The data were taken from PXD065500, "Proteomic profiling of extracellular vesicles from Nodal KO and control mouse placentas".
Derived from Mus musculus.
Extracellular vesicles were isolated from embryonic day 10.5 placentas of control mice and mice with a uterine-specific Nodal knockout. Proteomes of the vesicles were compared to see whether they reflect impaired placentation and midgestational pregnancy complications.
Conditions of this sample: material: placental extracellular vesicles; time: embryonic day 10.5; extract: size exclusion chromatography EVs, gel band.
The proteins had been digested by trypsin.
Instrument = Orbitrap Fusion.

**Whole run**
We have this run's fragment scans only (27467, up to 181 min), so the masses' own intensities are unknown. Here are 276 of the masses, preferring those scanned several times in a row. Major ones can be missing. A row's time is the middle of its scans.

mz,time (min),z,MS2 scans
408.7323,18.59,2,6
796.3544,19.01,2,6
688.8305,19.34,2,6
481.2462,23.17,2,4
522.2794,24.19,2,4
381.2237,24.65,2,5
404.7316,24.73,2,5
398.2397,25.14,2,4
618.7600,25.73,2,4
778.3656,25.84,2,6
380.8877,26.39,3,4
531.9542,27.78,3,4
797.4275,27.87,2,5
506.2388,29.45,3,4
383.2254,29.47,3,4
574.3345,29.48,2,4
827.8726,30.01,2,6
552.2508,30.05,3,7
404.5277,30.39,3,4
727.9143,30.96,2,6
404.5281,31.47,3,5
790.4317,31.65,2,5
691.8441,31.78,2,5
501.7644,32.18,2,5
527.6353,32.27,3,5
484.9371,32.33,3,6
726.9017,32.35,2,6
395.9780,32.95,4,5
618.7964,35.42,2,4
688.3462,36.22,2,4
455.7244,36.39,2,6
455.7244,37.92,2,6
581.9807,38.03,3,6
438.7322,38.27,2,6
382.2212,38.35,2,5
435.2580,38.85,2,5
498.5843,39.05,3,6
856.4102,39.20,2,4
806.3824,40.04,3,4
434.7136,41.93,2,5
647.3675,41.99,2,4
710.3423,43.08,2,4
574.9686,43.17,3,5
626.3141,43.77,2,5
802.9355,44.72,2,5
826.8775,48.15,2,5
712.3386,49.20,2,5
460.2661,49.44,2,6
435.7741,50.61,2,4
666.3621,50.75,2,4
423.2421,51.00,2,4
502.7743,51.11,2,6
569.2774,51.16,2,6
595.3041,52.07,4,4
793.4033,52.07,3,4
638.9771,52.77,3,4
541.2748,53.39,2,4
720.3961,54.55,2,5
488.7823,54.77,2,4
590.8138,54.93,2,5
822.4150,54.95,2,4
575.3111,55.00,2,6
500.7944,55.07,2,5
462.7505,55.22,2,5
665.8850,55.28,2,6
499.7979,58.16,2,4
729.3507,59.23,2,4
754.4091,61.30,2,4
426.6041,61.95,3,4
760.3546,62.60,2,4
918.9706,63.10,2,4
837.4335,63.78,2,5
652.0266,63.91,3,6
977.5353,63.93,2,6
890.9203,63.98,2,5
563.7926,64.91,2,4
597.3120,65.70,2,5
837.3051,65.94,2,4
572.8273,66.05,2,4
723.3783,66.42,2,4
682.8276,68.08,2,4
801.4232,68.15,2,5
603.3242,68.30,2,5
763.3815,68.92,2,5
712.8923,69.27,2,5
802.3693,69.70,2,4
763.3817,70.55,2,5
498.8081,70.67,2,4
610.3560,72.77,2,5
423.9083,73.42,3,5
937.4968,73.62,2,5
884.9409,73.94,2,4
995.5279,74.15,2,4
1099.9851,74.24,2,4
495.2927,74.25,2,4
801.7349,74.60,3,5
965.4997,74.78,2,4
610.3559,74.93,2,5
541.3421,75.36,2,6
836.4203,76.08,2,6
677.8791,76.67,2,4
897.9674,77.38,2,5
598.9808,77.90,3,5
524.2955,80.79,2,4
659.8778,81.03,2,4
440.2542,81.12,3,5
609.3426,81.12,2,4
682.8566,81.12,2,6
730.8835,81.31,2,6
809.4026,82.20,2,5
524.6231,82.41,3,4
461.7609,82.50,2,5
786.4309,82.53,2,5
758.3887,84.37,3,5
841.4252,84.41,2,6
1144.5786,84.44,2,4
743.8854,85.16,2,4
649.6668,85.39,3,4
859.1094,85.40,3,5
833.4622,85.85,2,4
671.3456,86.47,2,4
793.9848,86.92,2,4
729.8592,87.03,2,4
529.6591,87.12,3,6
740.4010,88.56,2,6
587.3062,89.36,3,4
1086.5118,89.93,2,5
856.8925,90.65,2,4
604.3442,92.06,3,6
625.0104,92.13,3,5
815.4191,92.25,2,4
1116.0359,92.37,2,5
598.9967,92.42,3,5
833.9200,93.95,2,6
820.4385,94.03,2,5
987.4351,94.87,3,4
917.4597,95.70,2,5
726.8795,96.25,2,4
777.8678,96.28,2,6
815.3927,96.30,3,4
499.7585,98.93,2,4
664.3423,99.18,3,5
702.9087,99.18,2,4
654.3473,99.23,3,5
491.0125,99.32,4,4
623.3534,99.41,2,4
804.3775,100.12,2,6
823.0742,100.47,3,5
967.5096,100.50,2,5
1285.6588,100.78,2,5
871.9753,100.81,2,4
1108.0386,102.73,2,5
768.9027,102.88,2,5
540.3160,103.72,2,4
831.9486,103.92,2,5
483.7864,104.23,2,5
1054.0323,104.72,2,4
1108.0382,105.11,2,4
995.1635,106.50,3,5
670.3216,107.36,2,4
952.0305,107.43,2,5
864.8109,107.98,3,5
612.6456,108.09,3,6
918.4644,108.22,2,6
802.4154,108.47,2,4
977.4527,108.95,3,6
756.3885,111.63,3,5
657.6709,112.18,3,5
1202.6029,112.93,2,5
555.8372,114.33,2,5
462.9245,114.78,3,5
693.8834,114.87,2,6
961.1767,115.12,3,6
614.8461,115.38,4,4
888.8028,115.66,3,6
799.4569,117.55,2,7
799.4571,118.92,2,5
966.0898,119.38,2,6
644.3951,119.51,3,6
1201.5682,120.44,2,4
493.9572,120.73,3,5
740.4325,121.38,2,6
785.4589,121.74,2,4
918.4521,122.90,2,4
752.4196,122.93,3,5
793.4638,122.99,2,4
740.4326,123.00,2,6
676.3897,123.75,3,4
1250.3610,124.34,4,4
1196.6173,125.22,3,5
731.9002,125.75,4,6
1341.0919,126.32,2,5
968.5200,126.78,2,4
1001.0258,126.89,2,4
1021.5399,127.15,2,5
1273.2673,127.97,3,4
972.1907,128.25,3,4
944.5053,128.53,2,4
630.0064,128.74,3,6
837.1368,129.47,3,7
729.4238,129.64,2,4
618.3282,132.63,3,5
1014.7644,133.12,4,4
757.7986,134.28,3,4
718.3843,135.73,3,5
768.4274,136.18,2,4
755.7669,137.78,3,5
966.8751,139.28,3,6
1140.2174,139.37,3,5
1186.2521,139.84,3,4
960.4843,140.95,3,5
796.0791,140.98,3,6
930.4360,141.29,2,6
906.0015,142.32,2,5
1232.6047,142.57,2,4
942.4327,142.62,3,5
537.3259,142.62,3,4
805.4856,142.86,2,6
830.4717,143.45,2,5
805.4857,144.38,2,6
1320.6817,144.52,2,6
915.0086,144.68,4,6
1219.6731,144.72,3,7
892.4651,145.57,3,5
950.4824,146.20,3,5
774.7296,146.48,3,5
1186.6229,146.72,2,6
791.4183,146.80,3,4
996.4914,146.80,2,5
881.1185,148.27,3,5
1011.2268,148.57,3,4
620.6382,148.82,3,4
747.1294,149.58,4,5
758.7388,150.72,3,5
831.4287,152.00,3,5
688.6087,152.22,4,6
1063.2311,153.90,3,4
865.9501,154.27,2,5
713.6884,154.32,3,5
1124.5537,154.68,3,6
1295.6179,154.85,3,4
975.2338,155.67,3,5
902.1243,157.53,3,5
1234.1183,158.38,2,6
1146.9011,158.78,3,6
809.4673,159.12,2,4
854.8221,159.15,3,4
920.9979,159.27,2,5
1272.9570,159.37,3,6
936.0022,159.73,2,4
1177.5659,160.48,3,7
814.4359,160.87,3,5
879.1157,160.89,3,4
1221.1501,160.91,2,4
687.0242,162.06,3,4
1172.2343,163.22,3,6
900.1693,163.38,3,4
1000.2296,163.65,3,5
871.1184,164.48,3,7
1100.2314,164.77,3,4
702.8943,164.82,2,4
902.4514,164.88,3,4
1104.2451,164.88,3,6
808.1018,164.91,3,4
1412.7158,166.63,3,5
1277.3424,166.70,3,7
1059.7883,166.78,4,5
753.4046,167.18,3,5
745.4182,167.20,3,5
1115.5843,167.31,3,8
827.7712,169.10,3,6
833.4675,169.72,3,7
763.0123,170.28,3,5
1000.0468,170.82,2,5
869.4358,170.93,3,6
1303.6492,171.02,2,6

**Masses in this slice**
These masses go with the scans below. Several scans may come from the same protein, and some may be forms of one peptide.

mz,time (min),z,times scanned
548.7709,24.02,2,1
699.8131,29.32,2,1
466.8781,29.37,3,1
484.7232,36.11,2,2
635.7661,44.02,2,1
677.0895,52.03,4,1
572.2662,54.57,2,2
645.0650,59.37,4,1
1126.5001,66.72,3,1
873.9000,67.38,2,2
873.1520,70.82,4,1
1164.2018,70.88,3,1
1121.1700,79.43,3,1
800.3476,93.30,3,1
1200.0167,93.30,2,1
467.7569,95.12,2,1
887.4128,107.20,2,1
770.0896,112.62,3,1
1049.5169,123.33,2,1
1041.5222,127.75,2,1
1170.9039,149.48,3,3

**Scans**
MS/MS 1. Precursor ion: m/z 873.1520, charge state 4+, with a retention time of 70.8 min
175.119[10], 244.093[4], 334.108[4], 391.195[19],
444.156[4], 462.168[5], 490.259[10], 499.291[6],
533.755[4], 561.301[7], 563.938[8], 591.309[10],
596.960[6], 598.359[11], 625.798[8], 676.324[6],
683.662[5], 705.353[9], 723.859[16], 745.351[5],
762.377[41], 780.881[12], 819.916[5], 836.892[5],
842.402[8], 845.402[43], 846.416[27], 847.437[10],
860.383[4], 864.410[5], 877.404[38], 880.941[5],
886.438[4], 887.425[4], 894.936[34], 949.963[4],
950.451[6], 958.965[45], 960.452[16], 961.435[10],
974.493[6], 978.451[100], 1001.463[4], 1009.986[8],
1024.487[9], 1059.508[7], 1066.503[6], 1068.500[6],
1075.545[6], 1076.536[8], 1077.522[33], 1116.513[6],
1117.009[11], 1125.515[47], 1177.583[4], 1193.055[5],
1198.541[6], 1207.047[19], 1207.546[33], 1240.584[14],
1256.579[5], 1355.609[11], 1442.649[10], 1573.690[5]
Assignments:
mz,ion
978.451,y9
1125.515,b20++
958.965,b17++
845.402,b15++
762.377,y7
877.404,y8
894.936,b16++
1077.522,y10
1207.546,b21++ 13C
1207.047,b21++
391.195,y3
723.859,b13++
1240.584,y11
780.881,b14++
1117.009,b20-NH3++
1355.609,y12
1442.649,y13
175.119,y1
490.259,y4
591.309,y5
1024.487,b18++
705.353,y6
563.938,b15+++
625.798,b11++
1059.508,y10-H2O
596.960,b16+++
1198.541,b21-NH3++
1116.513,b20-H2O++
1066.503,b9
950.451,b17-NH3++
1256.579,b22++
462.168,int(QMSD)
745.351,y7-NH3
836.892,b15-NH3++
1573.690,y14
334.108,int(MSD)
949.963,b17-H2O++
533.755,b9++
244.093,int(EN)
860.383,y8-NH3
Peptide matches: {"KIC[+58.0055]ENPVHSPSPVNEVQMSDYVTDGNTVTDR": "good, 90%"}

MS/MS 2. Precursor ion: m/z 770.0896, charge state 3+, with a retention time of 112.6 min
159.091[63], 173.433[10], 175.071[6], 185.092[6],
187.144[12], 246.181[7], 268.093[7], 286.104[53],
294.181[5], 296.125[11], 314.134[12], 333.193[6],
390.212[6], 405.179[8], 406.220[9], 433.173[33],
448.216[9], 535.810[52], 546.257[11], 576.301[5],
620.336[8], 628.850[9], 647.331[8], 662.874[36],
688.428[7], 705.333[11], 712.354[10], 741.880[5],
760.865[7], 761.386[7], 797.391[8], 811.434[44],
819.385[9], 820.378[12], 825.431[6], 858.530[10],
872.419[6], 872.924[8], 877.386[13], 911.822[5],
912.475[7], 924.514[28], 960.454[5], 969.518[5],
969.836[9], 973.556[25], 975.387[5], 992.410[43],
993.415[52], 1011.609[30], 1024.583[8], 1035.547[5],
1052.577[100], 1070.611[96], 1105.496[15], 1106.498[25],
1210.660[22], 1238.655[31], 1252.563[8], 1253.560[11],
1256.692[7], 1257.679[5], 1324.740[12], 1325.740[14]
Assignments:
mz,ion
1052.577,b9
1070.611,y10
159.091,imm W
535.810,y10++
811.434,b7
1238.655,b10
924.514,b8
973.556,y9
1210.660,a10
858.530,y8
406.220,b7++
628.850,y11++
620.336,y11-NH3++
1024.583,a9
688.428,y6
1256.692,y11
246.181,y2
1257.679,y11 13C
1035.547,b9-NH3
Peptide matches: {"RPLVTEDIQWPN[Deamidated]GITLDLVK": "tentative, 40%", "other": "tentative, 60%"}

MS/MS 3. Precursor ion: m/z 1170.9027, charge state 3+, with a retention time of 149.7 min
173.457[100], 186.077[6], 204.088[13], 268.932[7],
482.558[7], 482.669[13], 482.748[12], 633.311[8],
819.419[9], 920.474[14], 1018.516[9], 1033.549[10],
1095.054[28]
Assignments:
mz,ion
1095.054,y18-H2O++
Peptide matches: {"TAGDHPGRAVQTLQM[Oxidation]ELQQIM[Oxidation]KGNFSSFMQK": "speculative, 20%", "TAGDHPGRAVQTLQM[Oxidation]ELQQIMKGNFSSFM[Oxidation]QK": "speculative, 20%", "TAGDHPGRAVQTLQMELQQIM[Oxidation]KGNFSSFM[Oxidation]QK": "speculative, 20%", "GLLEPQIDDPDSNLEEVIDEANALTSVDNLGSK": "speculative, 15%", "other": "speculative, 25%"}

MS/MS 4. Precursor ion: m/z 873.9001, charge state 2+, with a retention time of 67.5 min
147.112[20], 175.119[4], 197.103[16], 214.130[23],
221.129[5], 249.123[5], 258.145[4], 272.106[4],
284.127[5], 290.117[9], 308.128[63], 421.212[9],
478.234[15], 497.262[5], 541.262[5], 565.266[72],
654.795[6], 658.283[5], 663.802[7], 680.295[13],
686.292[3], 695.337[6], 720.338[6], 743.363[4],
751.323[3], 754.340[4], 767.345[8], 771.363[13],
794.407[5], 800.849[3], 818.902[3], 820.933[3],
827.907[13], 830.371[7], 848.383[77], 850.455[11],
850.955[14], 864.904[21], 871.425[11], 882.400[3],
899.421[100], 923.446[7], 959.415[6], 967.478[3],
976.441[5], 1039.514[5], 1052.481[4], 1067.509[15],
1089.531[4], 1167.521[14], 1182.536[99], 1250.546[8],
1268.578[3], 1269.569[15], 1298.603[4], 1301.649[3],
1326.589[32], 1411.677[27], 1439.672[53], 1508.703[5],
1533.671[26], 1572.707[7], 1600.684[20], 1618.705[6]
Assignments:
mz,ion
899.421,b7
1182.536,b10
848.383,y8
565.266,y5
308.128,y2
1439.672,b13
1326.589,b12
1411.677,a13
1533.671,y13
214.130,b2
864.904,prec-H2O++
1600.684,b14
147.112,y1
197.103,b2-NH3
1067.509,b9
1269.569,b11
478.234,y4
680.295,y6
771.363,b6
871.425,a7
290.117,y2-H2O
421.212,y3
767.345,y13++
1250.546,y11
830.371,y8-H2O
1572.707,a14
663.802,b12++
654.795,b12-H2O++
959.415,y9-NH3
720.338,b13++
658.283,b5
1039.514,a9
284.127,int(PAD)
541.262,int(PADSGL)
976.441,y9
497.262,b4
743.363,a6
1298.603,a12
1089.531,y10
258.145,int(SGL)
754.340,b6-NH3
800.849,b14++
882.400,b7-NH3
686.292,int(PWC[+58.0055]LQ)
751.323,y7
Peptide matches: {"GRPWC[+58.0055]LQPADSGLC[+58.0055]K": "good, 90%"}

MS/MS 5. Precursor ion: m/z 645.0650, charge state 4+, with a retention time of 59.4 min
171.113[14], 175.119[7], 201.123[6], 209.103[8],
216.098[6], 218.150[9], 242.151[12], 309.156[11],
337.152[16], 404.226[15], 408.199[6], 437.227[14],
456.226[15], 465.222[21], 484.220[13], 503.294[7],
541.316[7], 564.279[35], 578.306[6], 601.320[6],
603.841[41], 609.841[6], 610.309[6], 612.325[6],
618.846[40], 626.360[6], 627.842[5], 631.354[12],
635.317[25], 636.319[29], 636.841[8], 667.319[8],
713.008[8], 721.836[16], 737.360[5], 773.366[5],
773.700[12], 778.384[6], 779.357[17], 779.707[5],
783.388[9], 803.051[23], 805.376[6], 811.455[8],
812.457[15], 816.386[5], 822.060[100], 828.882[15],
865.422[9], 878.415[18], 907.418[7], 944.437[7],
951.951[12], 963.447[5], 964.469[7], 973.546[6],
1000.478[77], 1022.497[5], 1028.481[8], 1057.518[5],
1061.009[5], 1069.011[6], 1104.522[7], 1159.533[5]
Assignments:
mz,ion
822.060,y22+++
1000.478,y17++
803.051,y21+++
878.415,y15++
779.357,y13++
721.836,y12++
828.882,y14++
171.113,b2
242.151,b3
951.951,y16++
218.150,y2
667.319,y17+++
209.103,int(AH)
713.008,y18+++
1104.522,y19++
1069.011,y18++
201.123,y2-NH3
216.098,int(SQ)
408.199,int(AQAH)
578.306,b6
963.447,b17++
Peptide matches: {"LGAQAHPFVVDC[+58.0055]SQREEIYSAAK": "good, 90%"}

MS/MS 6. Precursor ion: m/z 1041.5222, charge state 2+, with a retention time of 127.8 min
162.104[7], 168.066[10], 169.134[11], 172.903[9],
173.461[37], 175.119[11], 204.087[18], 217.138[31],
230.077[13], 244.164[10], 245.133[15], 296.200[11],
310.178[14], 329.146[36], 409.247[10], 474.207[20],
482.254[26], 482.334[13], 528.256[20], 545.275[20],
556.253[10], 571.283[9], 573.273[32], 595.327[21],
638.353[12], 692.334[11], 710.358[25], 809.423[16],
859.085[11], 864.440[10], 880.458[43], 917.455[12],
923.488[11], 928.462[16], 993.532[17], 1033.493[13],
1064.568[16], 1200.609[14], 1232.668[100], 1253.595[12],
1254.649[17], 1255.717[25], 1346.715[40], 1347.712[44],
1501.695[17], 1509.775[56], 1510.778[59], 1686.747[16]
Assignments:
mz,ion
1232.668,y11
1510.778,y13 13C
1509.775,y13
1347.712,y12 13C
880.458,y7
1346.715,y12
329.146,int(DNV)
573.273,b5
217.138,a2
710.358,y5
595.327,y4
474.207,b4
545.275,a5
993.532,y8
809.423,y6
1064.568,y9
245.133,b2
310.178,y2
230.077,int(DN)
692.334,y5-H2O
556.253,b5-NH3
409.247,y3
Peptide matches: {"MIDNVYNPAAIAVDWVYK": "firm, 99%"}

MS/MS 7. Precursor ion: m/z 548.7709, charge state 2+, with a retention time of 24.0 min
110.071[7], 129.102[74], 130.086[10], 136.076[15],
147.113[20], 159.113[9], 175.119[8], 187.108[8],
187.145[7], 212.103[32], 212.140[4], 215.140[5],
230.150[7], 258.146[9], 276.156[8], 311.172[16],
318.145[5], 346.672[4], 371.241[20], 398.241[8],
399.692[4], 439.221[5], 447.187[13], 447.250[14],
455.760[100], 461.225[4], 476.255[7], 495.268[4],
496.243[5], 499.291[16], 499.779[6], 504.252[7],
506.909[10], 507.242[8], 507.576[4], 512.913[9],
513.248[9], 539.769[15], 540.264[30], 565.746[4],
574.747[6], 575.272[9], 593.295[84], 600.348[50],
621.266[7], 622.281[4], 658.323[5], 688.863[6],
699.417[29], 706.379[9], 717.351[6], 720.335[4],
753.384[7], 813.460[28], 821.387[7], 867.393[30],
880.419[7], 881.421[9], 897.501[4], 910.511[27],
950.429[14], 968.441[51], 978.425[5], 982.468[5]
Assignments:
mz,ion
593.295,y5
129.102,y1-H2O
968.441,y8
867.393,y7
147.113,y1
539.769,prec-H2O++
136.076,imm Y
950.429,b8
447.187,int(PGYE)
130.086,y1-NH3
258.146,y2-H2O
706.379,y6
276.156,y2
821.387,b7
504.252,b4
476.255,a4
230.150,b2
439.221,y3
658.323,b6
318.145,int(PGY)
496.243,y4
212.140,b2-H2O
Peptide matches: {"KTC[+58.0055]IPGYEK": "good, 90%"}

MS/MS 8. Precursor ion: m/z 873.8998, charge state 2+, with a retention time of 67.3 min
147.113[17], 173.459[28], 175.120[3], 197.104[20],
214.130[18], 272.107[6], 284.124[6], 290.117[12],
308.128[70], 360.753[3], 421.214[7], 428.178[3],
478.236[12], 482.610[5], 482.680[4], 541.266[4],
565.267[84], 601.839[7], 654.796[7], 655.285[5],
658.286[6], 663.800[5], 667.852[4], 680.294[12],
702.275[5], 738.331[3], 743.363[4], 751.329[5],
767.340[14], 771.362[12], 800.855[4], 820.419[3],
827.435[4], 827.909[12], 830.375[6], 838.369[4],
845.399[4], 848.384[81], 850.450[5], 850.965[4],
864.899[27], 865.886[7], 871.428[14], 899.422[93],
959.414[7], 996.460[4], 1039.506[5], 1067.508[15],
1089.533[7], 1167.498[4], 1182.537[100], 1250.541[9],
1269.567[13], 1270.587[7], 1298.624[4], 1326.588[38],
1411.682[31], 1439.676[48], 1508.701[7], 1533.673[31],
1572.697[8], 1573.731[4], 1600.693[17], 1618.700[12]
The same precursor as scan 4 and at about the same time. Shared peaks include that scan's y5, y6, y7, y8, y10, y11, y13 and y13++.
Assignments:
mz,ion
1182.537,b10
899.422,b7
565.267,y5
848.384,y8
308.128,y2
1439.676,b13
1326.588,b12
1411.682,a13
1533.673,y13
864.899,prec-H2O++
197.104,b2-NH3
214.130,b2
147.113,y1
1600.693,b14
1067.508,b9
767.340,y13++
871.428,a7
1269.567,b11
771.362,b6
290.117,y2-H2O
478.236,y4
680.294,y6
1250.541,y11
1572.697,a14
1089.533,y10
1270.587,b11 13C
654.796,b12-H2O++
421.214,y3
959.414,y9-NH3
284.124,int(PAD)
830.375,y8-H2O
663.800,b12++
751.329,y7
1039.506,a9
655.285,b12-NH3++
800.855,b14++
743.363,a6
541.266,int(PADSGL)
845.399,y14++
428.178,int(PADSG)
Peptide matches: {"GRPWC[+58.0055]LQPADSGLC[+58.0055]K": "good, 90%"}

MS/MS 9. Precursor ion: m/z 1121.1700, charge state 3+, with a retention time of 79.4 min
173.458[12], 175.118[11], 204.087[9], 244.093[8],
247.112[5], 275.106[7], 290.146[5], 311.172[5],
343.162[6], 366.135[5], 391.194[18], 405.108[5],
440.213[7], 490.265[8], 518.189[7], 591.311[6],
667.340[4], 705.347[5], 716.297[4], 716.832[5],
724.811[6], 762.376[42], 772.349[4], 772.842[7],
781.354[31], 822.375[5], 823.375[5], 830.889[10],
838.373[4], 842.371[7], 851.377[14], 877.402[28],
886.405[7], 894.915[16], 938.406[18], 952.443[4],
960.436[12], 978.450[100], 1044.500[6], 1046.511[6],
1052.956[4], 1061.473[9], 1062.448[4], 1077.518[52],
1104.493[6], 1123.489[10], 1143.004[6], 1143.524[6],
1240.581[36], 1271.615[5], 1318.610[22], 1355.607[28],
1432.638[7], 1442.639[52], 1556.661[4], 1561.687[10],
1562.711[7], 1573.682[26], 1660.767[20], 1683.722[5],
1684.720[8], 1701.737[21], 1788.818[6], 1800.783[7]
Relative to scan 1, the neutral mass is about 128.09 Da lighter. The peaks in common include scan 1's y7, y8, y9, y10, y11, y12, y13 and y14. Shifted by that mass, divided by the ion's charge: that scan's b9 to 938.406 (b8 here), b14++ to 716.832 (b13++ here), b15++ to 781.354 (b14++ here), b16++ to 830.889 (b15++ here), b17++ to 894.915 (b16++ here).
Assignments:
mz,ion
978.450,y9
1077.518,y10
1442.639,y13
762.376,y7
1240.581,y11
781.354,b14++
877.402,y8
1355.607,y12
1573.682,y14
1318.610,b12
1701.737,y15
1660.767,b15
391.194,y3
938.406,b8
894.915,b16++
851.377,b7
960.436,b17++
175.118,y1
1561.687,b14
830.889,b15++
1061.473,b19++
490.265,y4
1684.720,y15-NH3
244.093,int(EN)
1562.711,b14 13C
842.371,y15-H2O++
772.842,b14-NH3++
275.106,b2
518.189,b4
886.405,b16-NH3++
440.213,int(ENPV)
343.162,int(VNE)
591.311,y5
1143.524,b20++ 13C
1143.004,b20++
1788.818,b16
705.347,y6
311.172,int(NPV)
716.832,b13++
823.375,a7
405.108,int(C[+58.0055]EN)
822.375,b15-NH3++
1683.722,y15-H2O
366.135,int(SDY)
247.112,a2
290.146,y2
1556.661,y14-NH3
772.349,b14-H2O++
1052.956,b19-NH3++
667.340,int(PVNEVQ)
Peptide matches: {"IC[+58.0055]ENPVHSPSPVNEVQMSDYVTDGNTVTDR": "good, 90%"}

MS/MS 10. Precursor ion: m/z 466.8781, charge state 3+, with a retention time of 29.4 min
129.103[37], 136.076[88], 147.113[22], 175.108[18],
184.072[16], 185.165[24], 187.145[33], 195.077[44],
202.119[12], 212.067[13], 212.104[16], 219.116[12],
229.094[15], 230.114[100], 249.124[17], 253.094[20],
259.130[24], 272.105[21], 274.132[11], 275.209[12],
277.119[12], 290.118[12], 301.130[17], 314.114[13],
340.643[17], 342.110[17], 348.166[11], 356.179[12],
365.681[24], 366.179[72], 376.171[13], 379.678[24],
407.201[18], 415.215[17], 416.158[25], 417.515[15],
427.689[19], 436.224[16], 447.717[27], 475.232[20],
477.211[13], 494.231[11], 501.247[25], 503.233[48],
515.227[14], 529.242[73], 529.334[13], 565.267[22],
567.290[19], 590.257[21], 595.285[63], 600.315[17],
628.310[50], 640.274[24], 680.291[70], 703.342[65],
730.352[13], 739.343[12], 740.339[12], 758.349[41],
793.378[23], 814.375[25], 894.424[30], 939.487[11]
Assignments:
mz,ion
680.291,y5
503.233,y8-H2O++
129.103,y1-H2O
894.424,y7
447.717,y7++
793.378,y6
147.113,y1
565.267,y4
436.224,y3
229.094,b2
212.067,b2-NH3
275.209,y2
274.132,y4-H2O++
348.166,a3
Peptide matches: {"NNFETLDEC[+58.0055]KK": "good, 90%"}

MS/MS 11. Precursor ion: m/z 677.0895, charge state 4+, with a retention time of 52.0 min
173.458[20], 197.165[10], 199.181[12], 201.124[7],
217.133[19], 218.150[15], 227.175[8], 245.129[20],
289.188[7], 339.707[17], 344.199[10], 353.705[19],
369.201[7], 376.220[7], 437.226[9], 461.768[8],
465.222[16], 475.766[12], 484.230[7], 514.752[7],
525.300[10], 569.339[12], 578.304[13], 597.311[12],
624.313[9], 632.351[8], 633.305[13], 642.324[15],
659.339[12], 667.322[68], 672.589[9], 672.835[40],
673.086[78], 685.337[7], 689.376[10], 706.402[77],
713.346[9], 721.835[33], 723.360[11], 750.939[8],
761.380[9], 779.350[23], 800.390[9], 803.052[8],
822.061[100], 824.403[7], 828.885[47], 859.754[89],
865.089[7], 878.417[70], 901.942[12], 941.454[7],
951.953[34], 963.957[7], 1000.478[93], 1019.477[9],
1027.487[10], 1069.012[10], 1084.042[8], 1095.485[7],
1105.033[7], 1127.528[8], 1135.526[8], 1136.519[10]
Relative to scan 5, this peptide measures about 128.10 Da heavier. Recurring here: scan 5's y14++, y15++, y16++, y17++, y17+++, y18++, y21+++ and y22+++. Moved by the same mass, divided by the ion's charge: that scan's b6 to 706.402 (b7 here), b17++ to 1027.487 (b18++ here).
Assignments:
mz,ion
822.061,y22+++
1000.478,y17++
859.754,y23+++
673.086,prec-NH3++++ 13C
706.402,b7
878.417,y15++
667.322,y17+++
828.885,y14++
672.835,prec-NH3++++
951.953,y16++
721.835,y12++
779.350,y13++
245.129,int(PF)
217.133,int(PF-CO)
353.705,b7++
218.150,y2
642.324,b17+++
475.766,b9++
569.339,b6
689.376,b7-NH3
1069.012,y18++
344.199,int(PFV)
1027.487,b18++
525.300,b10++
672.589,prec-H2O++++
1084.042,b19++
803.052,y21+++
632.351,b12++
201.124,y2-NH3
376.220,y4
289.188,y3
685.337,b18+++
Peptide matches: {"KLGAQAHPFVVDC[+58.0055]SQREEIYSAAK": "good, 90%"}

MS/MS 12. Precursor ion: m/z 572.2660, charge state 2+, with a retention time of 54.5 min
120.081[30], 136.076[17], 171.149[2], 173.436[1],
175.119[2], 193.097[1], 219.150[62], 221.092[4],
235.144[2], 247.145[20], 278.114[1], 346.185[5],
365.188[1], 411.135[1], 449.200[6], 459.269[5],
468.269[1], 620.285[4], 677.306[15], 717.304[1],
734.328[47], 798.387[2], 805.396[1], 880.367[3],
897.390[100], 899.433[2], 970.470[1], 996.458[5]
Assignments:
mz,ion
897.390,y8
219.150,a2
734.328,y7
120.081,imm F
247.145,b2
136.076,imm Y
677.306,y6
449.200,y8++
346.185,y3
459.269,y4
996.458,y9
620.285,y5
221.092,int(YG)
880.367,y8-NH3
175.119,y1
278.114,int(YGG)
717.304,y7-NH3
193.097,int(YG-CO)
Peptide matches: {"FVYGGC[+58.0055]LGNR": "good, 90%"}

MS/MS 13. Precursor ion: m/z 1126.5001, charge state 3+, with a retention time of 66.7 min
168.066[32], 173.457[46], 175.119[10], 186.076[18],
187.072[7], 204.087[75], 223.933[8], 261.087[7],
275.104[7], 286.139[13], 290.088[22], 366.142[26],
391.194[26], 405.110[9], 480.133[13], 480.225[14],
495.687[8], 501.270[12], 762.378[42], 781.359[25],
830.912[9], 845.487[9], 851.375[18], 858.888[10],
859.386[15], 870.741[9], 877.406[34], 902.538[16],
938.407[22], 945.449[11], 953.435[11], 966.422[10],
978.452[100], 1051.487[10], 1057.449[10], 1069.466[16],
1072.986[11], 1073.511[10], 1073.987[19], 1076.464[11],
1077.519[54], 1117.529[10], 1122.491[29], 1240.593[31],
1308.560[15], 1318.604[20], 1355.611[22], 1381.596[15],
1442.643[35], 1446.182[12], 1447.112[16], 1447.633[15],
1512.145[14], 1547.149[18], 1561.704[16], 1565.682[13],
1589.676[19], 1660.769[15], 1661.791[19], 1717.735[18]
Relative to scan 9, this peptide measures about 15.99 Da heavier. The peaks in common include scan 9's y3, y7, y8, y9, y10, y11, y12 and y13. Moved by the same mass, divided by the ion's charge: that scan's b19++ to 1069.466, y14 to 1589.676, y15 to 1717.735.
Assignments:
mz,ion
978.452,y9
1077.519,y10
762.378,y7
1442.643,y13
877.406,y8
1240.593,y11
1122.491,b10
391.194,y3
781.359,b14++
1355.611,y12
938.407,b8
1318.604,b12
1589.676,y14
1661.791,b15 13C
851.375,b7
1717.735,y15
1561.704,b14
1069.466,b19++
1308.560,b23++
1660.769,b15
175.119,y1
405.110,int(C[+58.0055]EN)
275.104,b2
Peptide matches: {"IC[+58.0055]ENPVHSPSPVNEVQM[+15.9949]SDYVTDGNTVTDR": "good, 90%"}

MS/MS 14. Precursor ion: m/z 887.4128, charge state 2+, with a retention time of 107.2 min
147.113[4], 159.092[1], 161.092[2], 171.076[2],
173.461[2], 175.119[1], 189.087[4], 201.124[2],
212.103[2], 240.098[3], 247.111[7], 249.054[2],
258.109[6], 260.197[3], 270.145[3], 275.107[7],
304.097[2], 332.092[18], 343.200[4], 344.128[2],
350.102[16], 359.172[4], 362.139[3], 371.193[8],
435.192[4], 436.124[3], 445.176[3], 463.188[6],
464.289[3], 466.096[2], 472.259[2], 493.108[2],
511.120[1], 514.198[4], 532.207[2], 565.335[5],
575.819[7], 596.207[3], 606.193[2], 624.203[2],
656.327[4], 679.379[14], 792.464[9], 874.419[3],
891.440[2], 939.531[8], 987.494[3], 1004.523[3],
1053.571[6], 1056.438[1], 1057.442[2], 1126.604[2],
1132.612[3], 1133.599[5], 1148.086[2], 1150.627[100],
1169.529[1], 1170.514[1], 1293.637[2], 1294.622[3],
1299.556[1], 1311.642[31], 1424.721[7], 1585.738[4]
Assignments:
mz,ion
1150.627,y10
1311.642,y11
332.092,b3-H2O
350.102,b3
679.379,y6
792.464,y7
939.531,y8
275.107,int(C[+58.0055]L)
575.819,y10++
247.111,int(C[+58.0055]L-CO)
1424.721,y12
463.188,b4
1053.571,y9
1133.599,y10-NH3
565.335,y5
435.192,a4
359.172,int(PNF)
656.327,y11++
147.113,y1
189.087,b2
1585.738,y13
464.289,y4
362.139,int(SC[+58.0055]L)
445.176,b4-H2O
596.207,a5
436.124,int(C[+58.0055]LC[+58.0055])
1132.612,y10-H2O
260.197,y2
1294.622,y11-NH3
249.054,int(SC[+58.0055])
1293.637,y11-H2O
472.259,int(PNFI)
161.092,a2
171.076,b2-H2O
344.128,int(SC[+58.0055]L-H2O)
624.203,b5
606.193,b5-H2O
212.103,int(PN)
Peptide matches: {"TSC[+58.0055]LC[+58.0055]PNFINTGFIK": "good, 90%"}

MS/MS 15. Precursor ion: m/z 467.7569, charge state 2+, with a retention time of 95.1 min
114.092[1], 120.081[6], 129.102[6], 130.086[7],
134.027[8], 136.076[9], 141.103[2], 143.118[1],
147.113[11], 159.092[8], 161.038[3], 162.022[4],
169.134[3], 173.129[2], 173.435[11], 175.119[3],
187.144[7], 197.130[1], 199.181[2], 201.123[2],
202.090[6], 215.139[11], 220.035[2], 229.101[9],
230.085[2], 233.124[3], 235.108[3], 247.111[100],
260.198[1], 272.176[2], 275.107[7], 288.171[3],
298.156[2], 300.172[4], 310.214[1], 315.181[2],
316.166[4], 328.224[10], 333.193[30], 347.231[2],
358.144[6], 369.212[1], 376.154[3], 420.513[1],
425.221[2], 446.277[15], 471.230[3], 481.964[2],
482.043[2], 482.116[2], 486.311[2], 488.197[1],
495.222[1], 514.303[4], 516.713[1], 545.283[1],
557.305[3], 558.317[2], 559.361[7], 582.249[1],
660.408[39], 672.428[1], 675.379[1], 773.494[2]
Assignments:
mz,ion
247.111,a2
660.408,y5
333.193,y2
446.277,y3
215.139,int(IT)
147.113,y1
328.224,int(ITL)
134.027,a1
159.092,imm W
275.107,b2
187.144,int(IT-CO)
559.361,y4
130.086,y1-NH3
129.102,y1-H2O
358.144,b3-H2O
300.172,int(LW)
316.166,y2-NH3
514.303,int(TLLW)
376.154,b3
471.230,b4-H2O
773.494,y6
272.176,int(LW-CO)
315.181,y2-H2O
197.130,int(IT-H2O)
310.214,int(ITL-H2O)
Peptide matches: {"C[+58.0055]ITLLWK": "good, 90%"}

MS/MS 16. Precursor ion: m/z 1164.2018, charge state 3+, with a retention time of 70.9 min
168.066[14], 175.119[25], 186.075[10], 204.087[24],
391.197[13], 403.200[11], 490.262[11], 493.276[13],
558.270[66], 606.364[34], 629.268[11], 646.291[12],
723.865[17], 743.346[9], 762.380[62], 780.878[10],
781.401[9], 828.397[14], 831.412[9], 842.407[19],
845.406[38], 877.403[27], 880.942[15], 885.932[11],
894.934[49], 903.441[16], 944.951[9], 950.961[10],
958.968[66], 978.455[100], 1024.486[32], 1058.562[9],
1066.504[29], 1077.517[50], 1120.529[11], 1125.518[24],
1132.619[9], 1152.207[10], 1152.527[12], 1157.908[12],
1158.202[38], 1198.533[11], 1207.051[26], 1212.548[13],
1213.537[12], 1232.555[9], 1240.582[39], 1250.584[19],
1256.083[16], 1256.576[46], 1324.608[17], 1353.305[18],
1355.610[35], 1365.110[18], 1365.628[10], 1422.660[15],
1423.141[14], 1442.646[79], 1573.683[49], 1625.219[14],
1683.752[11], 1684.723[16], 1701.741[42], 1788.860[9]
Assignments:
mz,ion
978.455,y9
1442.646,y13
958.968,b17++
762.380,y7
1077.517,y10
1573.683,y14
894.934,b16++
1256.576,b22++
1701.741,y15
1240.582,y11
845.406,b15++
1158.202,prec-NH3+++
1355.610,y12
1024.486,b18++
1066.504,b9
877.403,y8
1207.051,b21++
175.119,y1
1125.518,b20++
842.407,b7
1250.584,b11
1365.110,y25-H2O++
1324.608,y24++
723.865,b13++
1256.083,y23++
1684.723,y15-NH3
1422.660,y26++
1423.141,y26++ 13C
1212.548,y22++
391.197,y3
646.291,b5
1198.533,b21-NH3++
403.200,b3
629.268,b5-NH3
1120.529,y20++
885.932,b16-H2O++
1683.752,y15-H2O
490.262,y4
1365.628,y25-NH3++
780.878,b14++
1788.860,b16
743.346,b6
1232.555,b11-H2O
Peptide matches: {"KIC[+58.0055]ENPVHSPSPVNEVQMSDYVTDGNTVTDR with an M+1 precursor": "good, 90%"}

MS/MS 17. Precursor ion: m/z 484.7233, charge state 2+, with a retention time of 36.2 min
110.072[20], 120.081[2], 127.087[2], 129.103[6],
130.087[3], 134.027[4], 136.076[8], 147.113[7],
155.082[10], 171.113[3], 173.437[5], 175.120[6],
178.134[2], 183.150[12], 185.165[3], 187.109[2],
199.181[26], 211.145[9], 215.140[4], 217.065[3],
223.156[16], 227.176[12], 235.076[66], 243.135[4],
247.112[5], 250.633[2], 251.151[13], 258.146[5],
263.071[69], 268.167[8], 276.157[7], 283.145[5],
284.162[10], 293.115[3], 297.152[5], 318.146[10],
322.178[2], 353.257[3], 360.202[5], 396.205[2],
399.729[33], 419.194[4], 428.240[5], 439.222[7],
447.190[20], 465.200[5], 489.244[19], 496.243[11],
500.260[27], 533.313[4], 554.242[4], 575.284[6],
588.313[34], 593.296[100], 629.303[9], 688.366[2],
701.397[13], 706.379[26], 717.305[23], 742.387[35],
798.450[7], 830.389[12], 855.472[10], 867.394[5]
Relative to scan 7, this peptide measures about 128.10 Da lighter. Shared peaks include that scan's y1, y2, y3, y4, y5, y6 and y7.
Assignments:
mz,ion
593.296,y5
263.071,b2
235.076,a2
706.379,y6
447.190,int(PGYE)
183.150,int(IP-CO)
496.243,y4
318.146,int(PGY)
155.082,int(PG)
211.145,int(IP)
268.167,int(IPG)
136.076,imm Y
439.222,y3
276.157,y2
147.113,y1
129.103,y1-H2O
575.284,y5-H2O
297.152,y5++
258.146,y2-H2O
867.394,y7
130.087,y1-NH3
293.115,int(YE)
688.366,y6-H2O
127.087,int(PG-CO)
Peptide matches: {"TC[+58.0055]IPGYEK": "good, 90%"}

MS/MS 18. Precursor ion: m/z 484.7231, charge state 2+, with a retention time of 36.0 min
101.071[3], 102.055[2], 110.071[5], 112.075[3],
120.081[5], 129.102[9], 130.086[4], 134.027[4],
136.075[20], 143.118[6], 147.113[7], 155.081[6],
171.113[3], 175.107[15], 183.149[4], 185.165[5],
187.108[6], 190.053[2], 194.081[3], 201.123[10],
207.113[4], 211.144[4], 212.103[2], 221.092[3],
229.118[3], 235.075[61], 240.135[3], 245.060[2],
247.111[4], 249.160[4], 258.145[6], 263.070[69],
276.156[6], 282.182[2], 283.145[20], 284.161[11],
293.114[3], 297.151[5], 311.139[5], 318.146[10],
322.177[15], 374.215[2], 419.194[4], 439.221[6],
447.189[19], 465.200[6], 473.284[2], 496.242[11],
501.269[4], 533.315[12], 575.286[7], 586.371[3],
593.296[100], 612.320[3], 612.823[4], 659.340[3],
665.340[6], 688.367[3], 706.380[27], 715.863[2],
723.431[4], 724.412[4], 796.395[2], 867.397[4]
Same precursor as scan 17 and at about the same time. The peaks in common include that scan's y1, y2, y3, y4, y5, y5++, y6 and y7.
Assignments:
mz,ion
593.296,y5
263.070,b2
235.075,a2
706.380,y6
136.075,imm Y
447.189,int(PGYE)
496.242,y4
318.146,int(PGY)
129.102,y1-H2O
147.113,y1
575.286,y5-H2O
439.221,y3
276.156,y2
155.081,int(PG)
258.145,y2-H2O
297.151,y5++
867.397,y7
130.086,y1-NH3
183.149,int(IP-CO)
211.144,int(IP)
688.367,y6-H2O
221.092,int(GY)
293.114,int(YE)
102.055,imm E
245.060,b2-H2O
Peptide matches: {"TC[+58.0055]IPGYEK": "good, 90%"}
Likely interfering peptide: VAYGITPENEHHLVAQR [z=4] - b2 171.113, y3 374.215, y4 473.284, y5 586.371, y6 723.431

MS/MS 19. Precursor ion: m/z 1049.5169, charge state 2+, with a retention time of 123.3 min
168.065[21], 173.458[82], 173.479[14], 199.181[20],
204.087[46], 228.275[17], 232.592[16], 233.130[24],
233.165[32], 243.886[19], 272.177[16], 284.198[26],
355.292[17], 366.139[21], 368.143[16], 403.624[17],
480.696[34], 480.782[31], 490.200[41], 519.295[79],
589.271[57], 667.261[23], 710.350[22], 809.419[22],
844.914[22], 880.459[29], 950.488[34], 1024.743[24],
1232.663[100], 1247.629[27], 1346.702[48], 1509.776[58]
Relative to scan 6, the neutral mass is about 15.99 Da heavier. Shared peaks include scan 6's y5, y6, y7, y11, y12 and y13. Shifted by that mass: that scan's b4 to 490.200, b5 to 589.271.
Assignments:
mz,ion
1232.663,y11
1509.776,y13
589.271,b5
1346.702,y12
490.200,b4
880.459,y7
284.198,int(IAV)
233.130,a2
809.419,y6
710.350,y5
Peptide matches: {"M[Oxidation]IDNVYNPAAIAVDWVYK": "good, 90%"}

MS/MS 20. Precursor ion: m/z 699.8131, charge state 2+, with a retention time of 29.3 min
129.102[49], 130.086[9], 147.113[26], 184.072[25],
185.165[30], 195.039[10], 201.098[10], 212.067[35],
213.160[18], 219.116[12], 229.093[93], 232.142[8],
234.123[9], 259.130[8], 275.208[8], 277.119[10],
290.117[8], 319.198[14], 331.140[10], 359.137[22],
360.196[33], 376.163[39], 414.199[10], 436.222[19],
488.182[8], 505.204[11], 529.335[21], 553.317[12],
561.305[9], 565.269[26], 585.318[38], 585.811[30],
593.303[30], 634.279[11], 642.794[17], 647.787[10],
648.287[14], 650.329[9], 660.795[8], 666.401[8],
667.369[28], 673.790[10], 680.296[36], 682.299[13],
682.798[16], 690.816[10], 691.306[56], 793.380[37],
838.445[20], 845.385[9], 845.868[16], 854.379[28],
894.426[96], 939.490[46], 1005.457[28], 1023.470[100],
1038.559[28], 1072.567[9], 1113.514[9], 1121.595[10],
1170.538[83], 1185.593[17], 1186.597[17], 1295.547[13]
Same neutral mass as scan 10, in a different charge state and at about the same time. The peaks in common include that scan's b2, y1, y2, y3, y4, y5, y6 and y7.
Assignments:
mz,ion
1023.470,y8
894.426,y7
229.093,b2
1170.538,y9
691.306,prec-NH3++
129.102,y1-H2O
376.163,b3
793.380,y6
680.296,y5
212.067,b2-NH3
1005.457,y8-H2O
565.269,y4
147.113,y1
359.137,b3-NH3
436.222,y3
642.794,y10++
634.279,y10-NH3++
505.204,b4
201.098,a2
690.816,prec-H2O++
277.119,int(FE)
130.086,y1-NH3
290.117,int(C[+58.0055]K)
275.208,y2
488.182,b4-NH3
Peptide matches: {"NNFETLDEC[+58.0055]KK": "good, 90%"}

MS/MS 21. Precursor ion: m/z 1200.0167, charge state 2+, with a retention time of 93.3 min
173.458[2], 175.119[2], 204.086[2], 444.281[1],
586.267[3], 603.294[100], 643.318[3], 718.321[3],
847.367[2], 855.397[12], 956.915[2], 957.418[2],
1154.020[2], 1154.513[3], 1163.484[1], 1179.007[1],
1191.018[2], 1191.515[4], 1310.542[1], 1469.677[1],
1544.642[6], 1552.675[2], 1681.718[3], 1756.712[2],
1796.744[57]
Assignments:
mz,ion
603.294,y5
1796.744,b16
855.397,b9
1544.642,y12
1191.515,prec-NH3++
1681.718,b15
643.318,b7
718.321,y6
586.267,y5-NH3
175.119,y1
957.418,y15++ 13C
1756.712,y14
1552.675,b14
1191.018,prec-H2O++
847.367,y7
956.915,y15++
1310.542,b12
1163.484,b11
Peptide matches: {"AASGAERPDFC[+58.0055]FLEEDPGLC[+58.0055]R": "good, 90%"}

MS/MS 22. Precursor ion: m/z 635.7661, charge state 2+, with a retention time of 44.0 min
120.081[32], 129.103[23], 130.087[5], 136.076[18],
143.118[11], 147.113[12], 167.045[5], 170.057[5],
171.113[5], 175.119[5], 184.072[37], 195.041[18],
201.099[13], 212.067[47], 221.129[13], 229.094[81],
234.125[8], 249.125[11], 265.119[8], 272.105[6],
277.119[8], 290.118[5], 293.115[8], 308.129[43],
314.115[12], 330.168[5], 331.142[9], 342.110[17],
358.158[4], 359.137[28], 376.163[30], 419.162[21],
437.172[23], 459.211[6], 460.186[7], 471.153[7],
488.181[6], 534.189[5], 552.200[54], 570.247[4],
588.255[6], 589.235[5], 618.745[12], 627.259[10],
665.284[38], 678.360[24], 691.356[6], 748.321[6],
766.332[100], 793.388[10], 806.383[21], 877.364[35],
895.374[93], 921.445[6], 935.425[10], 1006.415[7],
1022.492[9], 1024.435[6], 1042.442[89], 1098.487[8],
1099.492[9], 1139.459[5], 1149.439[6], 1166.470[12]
Compared with scan 20, the neutral mass is about 128.09 Da lighter. The peaks in common include that scan's b2, b3 and y1. Moved by the same mass: scan 20's y3 to 308.129 (y2 here), y4 to 437.172 (y3 here), y5 to 552.200 (y4 here), y6 to 665.284 (y5 here), y7 to 766.332 (y6 here).
Assignments:
mz,ion
766.332,y6
895.374,y7
1042.442,y8
229.094,b2
552.200,y4
212.067,b2-NH3
308.129,y2
665.284,y5
877.364,y7-H2O
120.081,imm F
376.163,b3
359.137,b3-NH3
129.103,y1-H2O
437.172,y3
419.162,y3-H2O
201.099,a2
147.113,y1
249.125,int(FE-CO)
627.259,prec-NH3++
277.119,int(FE)
1024.435,y8-H2O
488.181,b4-NH3
748.321,y6-H2O
459.211,int(ETLD)
1139.459,y9-NH3
130.087,y1-NH3
290.118,y2-H2O
534.189,y4-H2O
330.168,int(TLD)
358.158,int(LDE)
Peptide matches: {"NNFETLDEC[+58.0055]K": "good, 90%"}

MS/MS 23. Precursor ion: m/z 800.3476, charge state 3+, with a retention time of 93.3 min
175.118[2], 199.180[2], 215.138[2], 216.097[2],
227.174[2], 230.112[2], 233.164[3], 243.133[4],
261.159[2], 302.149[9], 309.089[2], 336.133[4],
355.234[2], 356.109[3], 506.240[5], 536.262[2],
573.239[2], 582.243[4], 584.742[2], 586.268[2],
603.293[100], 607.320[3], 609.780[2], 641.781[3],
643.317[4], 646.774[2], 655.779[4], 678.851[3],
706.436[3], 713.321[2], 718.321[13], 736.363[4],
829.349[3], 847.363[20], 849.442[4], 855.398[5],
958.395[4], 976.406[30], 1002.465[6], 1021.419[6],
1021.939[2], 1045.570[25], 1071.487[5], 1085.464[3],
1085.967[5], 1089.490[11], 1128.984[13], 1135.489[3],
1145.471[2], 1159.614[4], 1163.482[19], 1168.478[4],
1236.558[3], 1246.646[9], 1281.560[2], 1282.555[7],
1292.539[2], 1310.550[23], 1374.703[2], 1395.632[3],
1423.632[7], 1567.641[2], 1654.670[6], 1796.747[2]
Same neutral mass as scan 21, in a different charge state and at about the same time. The peaks in common include that scan's b9, b11, b12, b16, y1, y5, y6 and y7.
Assignments:
mz,ion
603.293,y5
976.406,y8
1310.550,b12
847.363,y7
1163.482,b11
1128.984,y19++
718.321,y6
1089.490,y9
302.149,y5++
1282.555,a12
1423.632,b13
1002.465,b10
1071.487,y9-H2O
855.398,b9
1085.967,y18++ 13C
506.240,y4
958.395,y8-H2O
643.317,b7
243.133,int(LE)
655.779,b12++
582.243,b11++
336.133,y2
1085.464,y18++
1135.489,a11
1236.558,y10
1395.632,a13
829.349,y7-H2O
233.164,int(FL-CO)
609.780,y10-H2O++
1292.539,b12-H2O
175.118,y1
586.268,y5-NH3
261.159,int(FL)
216.097,int(ASG)
1145.471,b11-H2O
573.239,b11-H2O++
215.138,int(LE-CO)
646.774,b12-H2O++
309.089,int(FC[+58.0055])
230.112,b3
1796.747,b16
Peptide matches: {"AASGAERPDFC[+58.0055]FLEEDPGLC[+58.0055]R": "good, 90%"}
Likely interfering peptide: LLQSNPVLEAFGNAK [z=2] - b2 227.174, b3 355.234, y6 607.320, y7 736.363, y8 849.442, y10 1045.570, y11 1159.614, y12 1246.646, y13 1374.703

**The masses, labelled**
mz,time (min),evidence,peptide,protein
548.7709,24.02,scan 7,KTC[+58.0055]IPGYEK,Tfpi
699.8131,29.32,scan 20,NNFETLDEC[+58.0055]KK,Tfpi
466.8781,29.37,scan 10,NNFETLDEC[+58.0055]KK,Tfpi
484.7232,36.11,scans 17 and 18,TC[+58.0055]IPGYEK,Tfpi
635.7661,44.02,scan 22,NNFETLDEC[+58.0055]K,Tfpi
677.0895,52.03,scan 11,KLGAQAHPFVVDC[+58.0055]SQREEIYSAAK,Hsd17b11
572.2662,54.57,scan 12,FVYGGC[+58.0055]LGNR,Tfpi
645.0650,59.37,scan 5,LGAQAHPFVVDC[+58.0055]SQREEIYSAAK,Hsd17b11
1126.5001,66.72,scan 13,IC[+58.0055]ENPVHSPSPVNEVQM[+15.9949]SDYVTDGNTVTDR,Tfpi
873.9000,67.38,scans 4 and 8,GRPWC[+58.0055]LQPADSGLC[+58.0055]K,Tfpi
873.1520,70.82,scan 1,KIC[+58.0055]ENPVHSPSPVNEVQMSDYVTDGNTVTDR,Tfpi
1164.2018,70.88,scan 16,KIC[+58.0055]ENPVHSPSPVNEVQMSDYVTDGNTVTDR with an M+1 precursor,Tfpi
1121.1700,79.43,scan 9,IC[+58.0055]ENPVHSPSPVNEVQMSDYVTDGNTVTDR,Tfpi
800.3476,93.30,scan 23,AASGAERPDFC[+58.0055]FLEEDPGLC[+58.0055]R,Tfpi
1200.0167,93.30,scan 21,AASGAERPDFC[+58.0055]FLEEDPGLC[+58.0055]R,Tfpi
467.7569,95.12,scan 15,C[+58.0055]ITLLWK,Vldlr
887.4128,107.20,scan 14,TSC[+58.0055]LC[+58.0055]PNFINTGFIK,Hsd17b11
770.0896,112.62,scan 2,RPLVTEDIQWPN[Deamidated]GITLDLVK (only a guess),"Vldlr, if the peptide is right"
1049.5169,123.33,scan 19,M[Oxidation]IDNVYNPAAIAVDWVYK,Vldlr
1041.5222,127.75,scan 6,MIDNVYNPAAIAVDWVYK,Vldlr
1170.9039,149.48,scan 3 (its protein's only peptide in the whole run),TAGDHPGRAVQTLQM[Oxidation]ELQQIM[Oxidation]KGNFSSFMQK (only a guess),"Gfpt1, if the peptide is right (rests on one peptide)"

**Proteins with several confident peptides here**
- Scans 1, 4, 7, 8, 9, 10, 12, 13, 16, 17, 18, 20, 21, 22 and 23: 9 peptides of Tissue factor pathway inhibitor (Tfpi, O54819). These scans cover residues 98-106, 111-131, 149-199 and 221-235 of its 306 residues.
- Scans 5, 11 and 14: 3 peptides of Estradiol 17-beta-dehydrogenase 11 (Hsd17b11, Q9EQ06). These scans cover residues 82-105 and 213-227 of its 298 residues.
- Scans 6, 15 and 19: 2 peptides of Very low-density lipoprotein receptor (Vldlr, P98156). These scans cover residues 45-51 and 508-525 of its 873 residues. Scan 2 may belong here too.